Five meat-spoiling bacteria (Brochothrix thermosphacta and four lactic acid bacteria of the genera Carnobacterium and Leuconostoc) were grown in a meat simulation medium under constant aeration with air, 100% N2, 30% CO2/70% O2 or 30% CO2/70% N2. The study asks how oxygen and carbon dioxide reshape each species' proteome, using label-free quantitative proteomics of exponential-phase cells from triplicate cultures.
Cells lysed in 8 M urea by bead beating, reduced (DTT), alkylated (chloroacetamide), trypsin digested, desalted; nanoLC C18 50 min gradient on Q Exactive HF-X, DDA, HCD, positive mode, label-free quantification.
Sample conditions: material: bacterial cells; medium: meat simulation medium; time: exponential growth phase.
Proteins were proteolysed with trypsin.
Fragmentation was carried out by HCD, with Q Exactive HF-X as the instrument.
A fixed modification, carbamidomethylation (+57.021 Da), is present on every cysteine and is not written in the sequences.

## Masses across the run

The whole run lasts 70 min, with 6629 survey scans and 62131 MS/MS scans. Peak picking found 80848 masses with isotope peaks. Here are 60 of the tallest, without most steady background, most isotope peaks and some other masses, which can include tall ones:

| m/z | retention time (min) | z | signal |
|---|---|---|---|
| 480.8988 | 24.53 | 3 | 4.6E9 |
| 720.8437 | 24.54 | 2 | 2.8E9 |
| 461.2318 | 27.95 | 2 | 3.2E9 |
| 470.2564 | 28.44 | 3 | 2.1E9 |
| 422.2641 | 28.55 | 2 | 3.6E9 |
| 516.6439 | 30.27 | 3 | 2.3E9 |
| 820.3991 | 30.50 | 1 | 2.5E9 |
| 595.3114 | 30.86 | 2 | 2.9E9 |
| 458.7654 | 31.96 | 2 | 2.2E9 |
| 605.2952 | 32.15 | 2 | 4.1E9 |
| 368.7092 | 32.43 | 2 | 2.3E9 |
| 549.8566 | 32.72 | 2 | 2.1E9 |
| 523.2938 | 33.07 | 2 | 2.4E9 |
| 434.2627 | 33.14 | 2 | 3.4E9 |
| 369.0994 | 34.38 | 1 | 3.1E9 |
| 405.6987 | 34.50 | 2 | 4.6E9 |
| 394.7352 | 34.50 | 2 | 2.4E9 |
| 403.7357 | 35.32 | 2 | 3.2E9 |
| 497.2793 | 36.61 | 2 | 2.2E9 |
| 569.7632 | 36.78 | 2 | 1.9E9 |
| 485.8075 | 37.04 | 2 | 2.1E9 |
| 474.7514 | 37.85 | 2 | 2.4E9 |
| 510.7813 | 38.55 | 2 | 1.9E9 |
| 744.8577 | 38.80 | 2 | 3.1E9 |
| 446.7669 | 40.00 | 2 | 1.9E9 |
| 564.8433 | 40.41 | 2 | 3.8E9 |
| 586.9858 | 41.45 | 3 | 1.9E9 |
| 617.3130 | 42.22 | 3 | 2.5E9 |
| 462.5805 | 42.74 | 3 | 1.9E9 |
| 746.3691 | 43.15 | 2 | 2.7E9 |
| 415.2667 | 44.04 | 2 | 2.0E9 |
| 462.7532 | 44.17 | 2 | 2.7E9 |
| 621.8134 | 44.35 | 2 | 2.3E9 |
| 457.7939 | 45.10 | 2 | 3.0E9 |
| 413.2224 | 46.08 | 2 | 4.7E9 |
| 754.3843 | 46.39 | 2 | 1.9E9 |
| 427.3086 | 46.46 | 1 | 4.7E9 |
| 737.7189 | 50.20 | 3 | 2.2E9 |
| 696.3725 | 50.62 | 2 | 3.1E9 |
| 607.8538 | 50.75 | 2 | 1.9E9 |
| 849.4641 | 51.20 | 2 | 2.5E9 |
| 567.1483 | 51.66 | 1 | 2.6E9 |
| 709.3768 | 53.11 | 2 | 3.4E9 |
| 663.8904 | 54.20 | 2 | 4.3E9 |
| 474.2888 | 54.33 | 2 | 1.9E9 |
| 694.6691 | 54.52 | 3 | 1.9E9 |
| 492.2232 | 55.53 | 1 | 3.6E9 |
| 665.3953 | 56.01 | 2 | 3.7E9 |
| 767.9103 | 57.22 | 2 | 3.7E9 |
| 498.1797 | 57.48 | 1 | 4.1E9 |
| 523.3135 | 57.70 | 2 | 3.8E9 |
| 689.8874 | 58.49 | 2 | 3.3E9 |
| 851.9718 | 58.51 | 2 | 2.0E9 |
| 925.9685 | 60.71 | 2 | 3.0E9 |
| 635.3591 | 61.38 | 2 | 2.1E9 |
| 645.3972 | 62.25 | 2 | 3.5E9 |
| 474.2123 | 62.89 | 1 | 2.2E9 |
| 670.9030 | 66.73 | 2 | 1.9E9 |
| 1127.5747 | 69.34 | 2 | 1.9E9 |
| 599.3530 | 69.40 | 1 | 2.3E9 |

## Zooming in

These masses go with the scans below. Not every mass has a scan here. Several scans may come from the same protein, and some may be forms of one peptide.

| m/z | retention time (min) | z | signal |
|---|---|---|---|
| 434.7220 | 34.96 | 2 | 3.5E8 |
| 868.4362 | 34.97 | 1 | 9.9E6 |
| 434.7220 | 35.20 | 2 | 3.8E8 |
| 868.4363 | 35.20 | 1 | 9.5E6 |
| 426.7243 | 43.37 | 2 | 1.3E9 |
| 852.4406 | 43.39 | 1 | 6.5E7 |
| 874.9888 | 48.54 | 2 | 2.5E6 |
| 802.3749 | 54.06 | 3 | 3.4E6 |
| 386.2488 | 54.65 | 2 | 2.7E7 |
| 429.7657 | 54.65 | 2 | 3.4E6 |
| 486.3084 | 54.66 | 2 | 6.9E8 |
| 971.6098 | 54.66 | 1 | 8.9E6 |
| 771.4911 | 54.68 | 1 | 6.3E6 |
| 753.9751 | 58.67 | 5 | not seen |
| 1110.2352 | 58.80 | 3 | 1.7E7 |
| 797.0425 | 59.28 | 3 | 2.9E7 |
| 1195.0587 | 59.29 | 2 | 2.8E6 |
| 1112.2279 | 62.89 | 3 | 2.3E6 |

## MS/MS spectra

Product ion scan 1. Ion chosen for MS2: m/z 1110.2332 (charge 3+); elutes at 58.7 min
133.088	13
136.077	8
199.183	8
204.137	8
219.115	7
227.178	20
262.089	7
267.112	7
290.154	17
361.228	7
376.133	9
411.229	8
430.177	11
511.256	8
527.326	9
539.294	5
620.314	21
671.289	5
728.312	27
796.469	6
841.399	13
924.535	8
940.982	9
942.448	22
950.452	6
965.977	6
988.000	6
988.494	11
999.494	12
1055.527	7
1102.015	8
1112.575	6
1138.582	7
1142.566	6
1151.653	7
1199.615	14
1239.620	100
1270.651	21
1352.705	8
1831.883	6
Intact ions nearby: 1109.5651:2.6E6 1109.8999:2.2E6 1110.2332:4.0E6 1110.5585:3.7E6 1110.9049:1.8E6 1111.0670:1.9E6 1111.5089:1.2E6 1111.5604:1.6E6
Fragment assignments: 204.137 [y2], 511.256 [y5], 671.289 [y6], 728.312 [y7], 841.399 [y8], 942.448 [y9], 1055.527 [y10], 1142.566 [y11], 1239.620 [y12], 620.314 [y12 2+], 1352.705 [y13], 227.178 [b2], 527.326 [b5], 796.469 [b8], 924.535 [b9], 1151.653 [b12], 199.183 [a2], 262.089 [internal NM(+15.99)], 376.133 [internal NNM(+15.99)], 136.077 [immonium Y]
Best hit: ILVNSPTAQGGIGDLYNNM(+15.99)IPSLTLGCGSYGK as its M+2 isotope
Posterior probability: 65%
Also possible: ILVNSPTAQGGIGDLYN(+0.98)NM(+15.99)IPSLTLGCGSYGK as its M+1 isotope (15%); ILVNSPTAQGGIGDLYNN(+0.98)M(+15.99)IPSLTLGCGSYGK as its M+1 isotope (10%)
Source protein: Aldehyde-alcohol dehydrogenase (adhE, A0AAW9JXB7)

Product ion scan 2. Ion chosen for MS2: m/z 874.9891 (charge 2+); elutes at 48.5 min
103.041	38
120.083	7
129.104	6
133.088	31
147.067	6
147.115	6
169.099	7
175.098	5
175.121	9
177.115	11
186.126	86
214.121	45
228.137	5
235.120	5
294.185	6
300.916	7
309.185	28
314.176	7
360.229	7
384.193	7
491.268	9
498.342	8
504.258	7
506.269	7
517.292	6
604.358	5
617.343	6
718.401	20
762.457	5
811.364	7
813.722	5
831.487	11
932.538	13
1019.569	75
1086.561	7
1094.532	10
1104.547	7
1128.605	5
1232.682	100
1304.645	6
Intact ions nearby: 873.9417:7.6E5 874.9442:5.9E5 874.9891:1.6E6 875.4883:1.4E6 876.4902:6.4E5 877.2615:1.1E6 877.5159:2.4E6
Fragment assignments: 147.115 [y1], 360.229 [y3], 491.268 [y4], 604.358 [y5], 718.401 [y6], 831.487 [y7], 932.538 [y8], 1019.569 [y9], 1232.682 [y11], 129.104 [y1-H2O]
Best hit: NSVSKNVSTINLMNVK as its M+1 isotope
Posterior probability: 90%
Also possible: NVSSKNVSTINLMNVK as its M+1 isotope (5%)
Source protein: Aldehyde-alcohol dehydrogenase (adhE, A0AAW9JXB7)

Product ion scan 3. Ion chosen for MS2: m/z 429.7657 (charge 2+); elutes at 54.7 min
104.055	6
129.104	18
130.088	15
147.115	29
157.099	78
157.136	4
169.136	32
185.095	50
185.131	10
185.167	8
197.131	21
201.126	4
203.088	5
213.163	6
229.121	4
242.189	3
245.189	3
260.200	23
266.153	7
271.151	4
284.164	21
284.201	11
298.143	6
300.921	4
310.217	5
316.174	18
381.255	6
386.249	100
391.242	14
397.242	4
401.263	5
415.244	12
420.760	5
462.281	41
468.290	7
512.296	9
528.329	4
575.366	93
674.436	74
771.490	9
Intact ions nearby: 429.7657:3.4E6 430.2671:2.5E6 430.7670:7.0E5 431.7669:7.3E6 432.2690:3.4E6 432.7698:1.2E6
Fragment assignments: 147.115 [y1], 260.200 [y2], 391.242 [y3], 462.281 [y4], 575.366 [y5], 674.436 [y6], 771.490 [y7], 386.249 [y7 2+], 185.095 [b2], 284.164 [b3], 468.290 [b5], 129.104 [y1-H2O], 130.088 [y1-NH3], 242.189 [y2-H2O], 266.153 [b3-H2O], 157.099 [a2], 420.760 [prec-H2O 2+], 157.136 [internal LA-CO], 169.136 [internal PV-CO], 185.131 [internal LA], 185.167 [internal VL-CO], 197.131 [internal PV], 203.088 [internal AM], 213.163 [internal VL], 284.201 [internal VLA], 310.217 [internal PVL], 316.174 [internal LAM], 381.255 [internal PVLA], 415.244 [internal VLAM], 512.296 [internal PVLAM], 104.055 [immonium M]
Best hit: SPVLAMIK
Posterior probability: 99%
Also possible: none found
Source protein: Aldehyde-alcohol dehydrogenase (adhE, A0AAW9JXB7)

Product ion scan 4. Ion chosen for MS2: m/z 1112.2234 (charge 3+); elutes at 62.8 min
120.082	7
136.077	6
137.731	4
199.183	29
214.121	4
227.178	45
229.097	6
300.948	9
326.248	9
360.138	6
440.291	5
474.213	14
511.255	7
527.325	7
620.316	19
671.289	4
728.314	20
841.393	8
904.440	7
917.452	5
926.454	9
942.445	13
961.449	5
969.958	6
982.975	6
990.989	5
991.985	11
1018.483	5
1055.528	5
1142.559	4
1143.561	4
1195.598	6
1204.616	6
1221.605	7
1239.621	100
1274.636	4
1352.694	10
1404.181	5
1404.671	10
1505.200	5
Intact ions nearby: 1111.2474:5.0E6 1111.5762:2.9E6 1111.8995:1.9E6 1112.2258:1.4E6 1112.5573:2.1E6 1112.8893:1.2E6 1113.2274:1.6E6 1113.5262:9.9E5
Fragment assignments: 511.255 [y5], 671.289 [y6], 728.314 [y7], 841.393 [y8], 942.445 [y9], 1055.528 [y10], 1142.559 [y11], 1239.621 [y12], 620.316 [y12 2+], 1352.694 [y13], 1404.671 [y27 2+], 1505.200 [y29 2+], 227.178 [b2], 326.248 [b3], 440.291 [b4], 527.325 [b5], 1221.605 [y12-H2O], 199.183 [a2], 214.121 [internal VN], 229.097 [internal NN], 360.138 [internal NNM], 136.077 [immonium Y], 1143.561 [y11 13C]
Best hit: ILVNSPTAQGGIGDLYNNMIPSLTLGCGSYGK with an aluminium ion in place of three protons (+23.958 Da); the site is not settled
Posterior probability: 40%
Also possible: anything else (60%)
Source protein: Aldehyde-alcohol dehydrogenase (adhE, A0AAW9JXB7), if the peptide is right

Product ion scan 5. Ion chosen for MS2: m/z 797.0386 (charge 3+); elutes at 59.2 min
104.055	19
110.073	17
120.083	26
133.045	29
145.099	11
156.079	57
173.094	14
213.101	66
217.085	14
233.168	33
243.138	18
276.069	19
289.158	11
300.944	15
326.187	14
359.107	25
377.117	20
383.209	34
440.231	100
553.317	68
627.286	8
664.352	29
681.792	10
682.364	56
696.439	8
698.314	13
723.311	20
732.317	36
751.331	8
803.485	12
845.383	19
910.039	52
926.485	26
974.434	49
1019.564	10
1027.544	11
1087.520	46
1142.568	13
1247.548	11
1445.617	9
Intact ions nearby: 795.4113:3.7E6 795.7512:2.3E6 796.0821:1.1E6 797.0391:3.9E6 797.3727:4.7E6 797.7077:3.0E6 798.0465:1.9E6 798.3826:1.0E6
Fragment assignments: 156.079 [y1], 213.101 [y2], 326.187 [y3], 383.209 [y4], 440.231 [y5], 553.317 [y6], 682.364 [y7], 926.485 [y9], 1027.544 [y10], 1142.568 [y11], 173.094 [b2], 627.286 [b6], 698.314 [b7], 845.383 [b8], 974.434 [b9], 1087.520 [b10], 1247.548 [b11], 681.792 [b12 2+], 732.317 [b13 2+], 664.352 [y7-H2O], 1445.617 [b13-H2O], 723.311 [b13-H2O 2+], 145.099 [a2], 217.085 [internal DT], 243.138 [internal EL], 276.069 [internal CD], 359.107 [internal CDT-H2O], 377.117 [internal CDT], 104.055 [immonium M], 110.073 [immonium H], 120.083 [immonium F], 133.045 [immonium C(cam)]
Best hit: ATSTEHAFELCDTMLELGGLGH
Posterior probability: 99%
Also possible: none found
Source protein: Aldehyde-alcohol dehydrogenase (adhE, A0AAW9JXB7)

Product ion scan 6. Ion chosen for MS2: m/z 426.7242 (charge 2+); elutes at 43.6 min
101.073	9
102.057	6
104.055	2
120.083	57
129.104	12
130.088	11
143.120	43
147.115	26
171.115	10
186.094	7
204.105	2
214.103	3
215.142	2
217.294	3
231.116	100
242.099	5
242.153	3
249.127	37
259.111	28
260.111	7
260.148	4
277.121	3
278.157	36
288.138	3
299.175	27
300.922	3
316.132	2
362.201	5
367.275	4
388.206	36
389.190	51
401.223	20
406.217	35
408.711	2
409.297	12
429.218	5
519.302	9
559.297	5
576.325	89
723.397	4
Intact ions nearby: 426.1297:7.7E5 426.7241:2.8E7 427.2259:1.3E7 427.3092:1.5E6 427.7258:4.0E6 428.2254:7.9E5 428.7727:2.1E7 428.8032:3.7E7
Fragment assignments: 147.115 [y1], 278.157 [y2], 406.217 [y3], 519.302 [y4], 576.325 [y5], 723.397 [y6], 362.201 [y6 2+], 277.121 [b2], 129.104 [y1-H2O], 130.088 [y1-NH3], 260.148 [y2-H2O], 388.206 [y3-H2O], 389.190 [y3-NH3], 559.297 [y5-NH3], 259.111 [b2-H2O], 316.132 [b3-H2O], 429.218 [b4-H2O], 102.057 [a1], 249.127 [a2], 143.120 [internal GI-CO], 171.115 [internal GI], 242.153 [internal IQ], 260.111 [internal QM], 299.175 [internal GIQ], 101.073 [immonium Q], 104.055 [immonium M], 120.083 [immonium F]
Best hit: EFGIQMK
Posterior probability: 99%
Also possible: none found
Source protein: Aldehyde-alcohol dehydrogenase (adhE, A0AAW9JXB7)

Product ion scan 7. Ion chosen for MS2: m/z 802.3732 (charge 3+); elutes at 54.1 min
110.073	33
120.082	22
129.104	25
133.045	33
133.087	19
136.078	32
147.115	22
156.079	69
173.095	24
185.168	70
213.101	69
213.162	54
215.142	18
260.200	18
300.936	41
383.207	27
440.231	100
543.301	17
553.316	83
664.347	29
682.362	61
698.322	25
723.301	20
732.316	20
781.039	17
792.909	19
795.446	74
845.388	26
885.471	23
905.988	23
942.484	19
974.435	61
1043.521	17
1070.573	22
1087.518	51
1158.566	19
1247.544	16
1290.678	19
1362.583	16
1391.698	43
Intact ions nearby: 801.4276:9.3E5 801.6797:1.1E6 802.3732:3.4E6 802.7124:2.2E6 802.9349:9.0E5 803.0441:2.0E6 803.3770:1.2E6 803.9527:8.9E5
Relative to scan 5, the neutral mass is about 16.00 Da heavier. The peaks in common include scan 5's b11, b13 2+, y1, y2, y4, y5, y6 and y7. Moved by the same mass: that scan's y9 to 942.484, y11 to 1158.566.
Fragment assignments: 156.079 [y1], 213.101 [y2], 383.207 [y4], 440.231 [y5], 553.316 [y6], 682.362 [y7], 795.446 [y8], 942.484 [y9], 1043.521 [y10], 1158.566 [y11], 173.095 [b2], 698.322 [b7], 845.388 [b8], 974.435 [b9], 1087.518 [b10], 1247.544 [b11], 1362.583 [b12], 732.316 [b13 2+], 664.347 [y7-H2O], 781.039 [prec-CH4SO 3+], 110.073 [immonium H], 120.082 [immonium F], 133.045 [immonium C(cam)]
Best hit: ATSTEHAFELCDTM(+15.99)LELGGLGH
Posterior probability: 99%
Also possible: none found
Source protein: Aldehyde-alcohol dehydrogenase (adhE, A0AAW9JXB7)

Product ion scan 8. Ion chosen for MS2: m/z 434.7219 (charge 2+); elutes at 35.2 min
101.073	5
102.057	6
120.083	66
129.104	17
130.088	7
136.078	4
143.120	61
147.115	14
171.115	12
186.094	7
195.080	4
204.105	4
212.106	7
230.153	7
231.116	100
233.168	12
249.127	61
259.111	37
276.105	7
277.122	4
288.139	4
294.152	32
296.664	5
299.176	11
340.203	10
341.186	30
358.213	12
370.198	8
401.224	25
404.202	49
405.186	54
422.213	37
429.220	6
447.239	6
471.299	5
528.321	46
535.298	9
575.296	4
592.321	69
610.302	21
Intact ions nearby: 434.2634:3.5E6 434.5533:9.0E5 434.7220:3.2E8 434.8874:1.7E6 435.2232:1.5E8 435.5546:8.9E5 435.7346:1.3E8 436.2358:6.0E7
Against scan 6, the neutral mass is about 16.00 Da heavier. The peaks in common include scan 6's b2 and y1. Shifted by that mass, divided by the ion's charge: that scan's y2 to 294.152, y3 to 422.213, y4 to 535.298, y5 to 592.321, y6 2+ to 370.198.
Fragment assignments: 147.115 [y1], 294.152 [y2], 422.213 [y3], 535.298 [y4], 592.321 [y5], 296.664 [y5 2+], 370.198 [y6 2+], 277.122 [b2], 129.104 [y1-H2O], 130.088 [y1-NH3], 230.153 [y2-CH4SO], 358.213 [y3-CH4SO], 404.202 [y3-H2O], 405.186 [y3-NH3], 471.299 [y4-CH4SO], 528.321 [y5-CH4SO], 575.296 [y5-NH3], 259.111 [b2-H2O], 429.220 [b4-H2O], 102.057 [a1], 249.127 [a2], 143.120 [internal GI-CO], 171.115 [internal GI], 276.105 [internal QM(+15.99)], 299.176 [internal GIQ], 101.073 [immonium Q], 120.083 [immonium F]
Best hit: EFGIQM(+15.99)K
Posterior probability: 99%
Also possible: none found
Source protein: Aldehyde-alcohol dehydrogenase (adhE, A0AAW9JXB7)

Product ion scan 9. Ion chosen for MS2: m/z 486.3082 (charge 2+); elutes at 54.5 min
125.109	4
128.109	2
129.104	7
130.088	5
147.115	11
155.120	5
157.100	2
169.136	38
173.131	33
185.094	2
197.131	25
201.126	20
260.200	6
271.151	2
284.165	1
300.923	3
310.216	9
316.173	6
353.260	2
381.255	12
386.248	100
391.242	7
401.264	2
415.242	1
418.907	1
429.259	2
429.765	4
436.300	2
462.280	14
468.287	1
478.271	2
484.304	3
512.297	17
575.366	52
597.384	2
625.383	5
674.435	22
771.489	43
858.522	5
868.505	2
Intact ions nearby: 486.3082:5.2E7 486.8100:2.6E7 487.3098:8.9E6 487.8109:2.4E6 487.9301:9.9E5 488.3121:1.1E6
Compared with scan 3, this peptide measures about 113.09 Da heavier. The two peak together, so the shorter may have broken off the longer in the ion source. Recurring here: scan 3's y1, y2, y3, y4, y5, y6, y7 and y7 2+.
Fragment assignments: 147.115 [y1], 260.200 [y2], 391.242 [y3], 462.280 [y4], 575.366 [y5], 674.435 [y6], 771.489 [y7], 386.248 [y7 2+], 858.522 [y8], 429.765 [y8 2+], 201.126 [b2], 129.104 [y1-H2O], 130.088 [y1-NH3], 173.131 [a2], 157.100 [internal SP-CO], 169.136 [internal PV-CO], 185.094 [internal SP], 197.131 [internal PV], 284.165 [internal SPV], 310.216 [internal PVL], 316.173 [internal LAM], 381.255 [internal PVLA], 415.242 [internal VLAM], 429.259 [internal LAMI], 512.297 [internal PVLAM], 625.383 [internal PVLAMI]
Best hit: LSPVLAMIK
Posterior probability: 99%
Also possible: none found
Source protein: Aldehyde-alcohol dehydrogenase (adhE, A0AAW9JXB7)

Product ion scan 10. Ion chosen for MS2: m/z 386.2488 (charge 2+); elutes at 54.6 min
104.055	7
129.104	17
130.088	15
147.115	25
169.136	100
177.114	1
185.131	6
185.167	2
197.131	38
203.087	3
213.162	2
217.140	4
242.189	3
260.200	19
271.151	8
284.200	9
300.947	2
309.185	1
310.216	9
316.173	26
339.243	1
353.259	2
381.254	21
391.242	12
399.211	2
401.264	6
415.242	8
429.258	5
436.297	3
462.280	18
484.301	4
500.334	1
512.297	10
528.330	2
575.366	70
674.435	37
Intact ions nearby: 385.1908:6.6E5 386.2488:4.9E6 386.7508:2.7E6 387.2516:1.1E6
Compared with scan 3, the neutral mass is about 87.03 Da lighter. The two peak together, so the shorter may have broken off the longer in the ion source. The peaks in common include that scan's y1, y2, y3, y4, y5 and y6. Moved by the same mass: that scan's b3 to 197.131 (b2 here), b5 to 381.254 (b4 here).
Fragment assignments: 147.115 [y1], 260.200 [y2], 391.242 [y3], 462.280 [y4], 575.366 [y5], 674.435 [y6], 197.131 [b2], 310.216 [b3], 381.254 [b4], 512.297 [b5], 129.104 [y1-H2O], 130.088 [y1-NH3], 242.189 [y2-H2O], 169.136 [a2], 353.259 [a4], 484.301 [a5], 185.131 [internal LA], 185.167 [internal VL-CO], 203.087 [internal AM], 213.162 [internal VL], 284.200 [internal VLA], 316.173 [internal LAM], 415.242 [internal VLAM], 429.258 [internal LAMI], 104.055 [immonium M]
Best hit: PVLAMIK
Posterior probability: 99%
Also possible: none found
Source protein: Aldehyde-alcohol dehydrogenase (adhE, A0AAW9JXB7)

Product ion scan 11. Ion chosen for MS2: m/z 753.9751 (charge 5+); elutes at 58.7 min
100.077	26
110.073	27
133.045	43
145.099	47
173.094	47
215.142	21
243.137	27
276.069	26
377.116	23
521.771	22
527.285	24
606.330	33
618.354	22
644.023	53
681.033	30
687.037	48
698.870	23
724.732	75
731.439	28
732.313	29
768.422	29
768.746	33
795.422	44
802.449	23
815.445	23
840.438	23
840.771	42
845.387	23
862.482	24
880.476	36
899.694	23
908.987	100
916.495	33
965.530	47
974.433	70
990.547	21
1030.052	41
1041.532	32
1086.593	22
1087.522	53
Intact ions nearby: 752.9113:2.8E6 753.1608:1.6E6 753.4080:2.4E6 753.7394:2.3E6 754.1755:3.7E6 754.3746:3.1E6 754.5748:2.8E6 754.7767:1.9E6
Compared with scan 5, the neutral mass is about 1376.75 Da heavier. Recurring here: that scan's b2, b8, b9, b10 and b13 2+.
Fragment assignments: 815.445 [y7], 916.495 [y8], 527.285 [y9 2+], 795.422 [y15 2+], 880.476 [y17 2+], 908.987 [y18 2+], 606.330 [y18 3+], 965.530 [y19 2+], 644.023 [y19 3+], 1030.052 [y20 2+], 687.037 [y20 3+], 1086.593 [y21 2+], 724.732 [y21 3+], 840.438 [y24 3+], 173.094 [b2], 845.387 [b8], 974.433 [b9], 1087.522 [b10], 732.313 [b13 2+], 145.099 [a2], 215.142 [internal TL], 243.137 [internal EL], 276.069 [internal CD], 377.116 [internal CDT], 110.073 [immonium H], 133.045 [immonium C(cam)], 840.771 [y24 3+ 13C]
Best hit: ATSTEHAFELCDTMLELGGLGHSAAIHTLNDNLAR
Posterior probability: 90%
Also possible: none found
Source protein: Aldehyde-alcohol dehydrogenase (adhE, A0AAW9JXB7)

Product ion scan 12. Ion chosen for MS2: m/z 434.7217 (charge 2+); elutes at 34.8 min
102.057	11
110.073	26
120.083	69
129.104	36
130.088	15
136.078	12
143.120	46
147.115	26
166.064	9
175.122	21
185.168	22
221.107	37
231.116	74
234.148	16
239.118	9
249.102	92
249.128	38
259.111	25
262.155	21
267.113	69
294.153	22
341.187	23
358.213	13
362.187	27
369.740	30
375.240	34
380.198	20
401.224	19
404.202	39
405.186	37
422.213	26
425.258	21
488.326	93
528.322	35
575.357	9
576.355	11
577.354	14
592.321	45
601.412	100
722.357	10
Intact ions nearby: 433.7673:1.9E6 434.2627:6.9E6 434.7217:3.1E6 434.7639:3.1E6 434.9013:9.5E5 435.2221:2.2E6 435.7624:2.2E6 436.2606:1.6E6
Same precursor as scan 8 and at about the same time. Recurring here: scan 8's y1, y2, y3 and y5.
Fragment assignments: 147.115 [y1], 294.153 [y2], 422.213 [y3], 592.321 [y5], 130.088 [y1-NH3], 405.186 [y3-NH3], 722.357 [y6-NH3], 259.111 [b2-H2O], 102.057 [a1], 249.128 [a2], 120.083 [immonium F]
Best hit: EFGIQM(+15.99)K
Posterior probability: 99%
Also possible: none found
Source protein: Aldehyde-alcohol dehydrogenase (adhE, A0AAW9JXB7)

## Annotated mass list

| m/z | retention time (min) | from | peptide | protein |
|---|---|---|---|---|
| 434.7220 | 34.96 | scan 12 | EFGIQM(+15.99)K | adhE |
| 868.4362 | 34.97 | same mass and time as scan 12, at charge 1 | EFGIQM(+15.99)K | adhE |
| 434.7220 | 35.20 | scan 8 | EFGIQM(+15.99)K | adhE |
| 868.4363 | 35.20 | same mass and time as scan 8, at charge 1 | EFGIQM(+15.99)K | adhE |
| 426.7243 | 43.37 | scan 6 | EFGIQMK | adhE |
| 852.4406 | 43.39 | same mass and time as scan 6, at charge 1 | EFGIQMK | adhE |
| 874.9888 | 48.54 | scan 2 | NSVSKNVSTINLMNVK as its M+1 isotope | adhE |
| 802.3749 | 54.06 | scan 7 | ATSTEHAFELCDTM(+15.99)LELGGLGH | adhE |
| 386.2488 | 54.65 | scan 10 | PVLAMIK | adhE |
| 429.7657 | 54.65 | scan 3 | SPVLAMIK | adhE |
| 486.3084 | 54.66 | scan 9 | LSPVLAMIK | adhE |
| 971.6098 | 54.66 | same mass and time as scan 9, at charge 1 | LSPVLAMIK | adhE |
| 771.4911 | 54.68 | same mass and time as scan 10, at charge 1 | PVLAMIK | adhE |
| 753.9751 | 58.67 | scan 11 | ATSTEHAFELCDTMLELGGLGHSAAIHTLNDNLAR | adhE |
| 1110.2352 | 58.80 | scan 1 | ILVNSPTAQGGIGDLYNNM(+15.99)IPSLTLGCGSYGK as its M+2 isotope (uncertain) | adhE |
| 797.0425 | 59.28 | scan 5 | ATSTEHAFELCDTMLELGGLGH | adhE |
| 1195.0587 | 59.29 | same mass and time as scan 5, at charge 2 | ATSTEHAFELCDTMLELGGLGH | adhE |
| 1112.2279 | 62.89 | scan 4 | ILVNSPTAQGGIGDLYNNMIPSLTLGCGSYGK + an aluminium ion in place of three protons (+23.958 Da) (site open) (only a guess) | adhE, if the peptide is right |

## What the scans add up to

- Scans 1, 2, 3, 5, 6, 7, 8, 9, 10, 11 and 12: 8 peptides of Aldehyde-alcohol dehydrogenase (adhE, A0AAW9JXB7). These scans cover residues 352-402 and 406-453 of its 869 residues. Scan 4 may belong here too.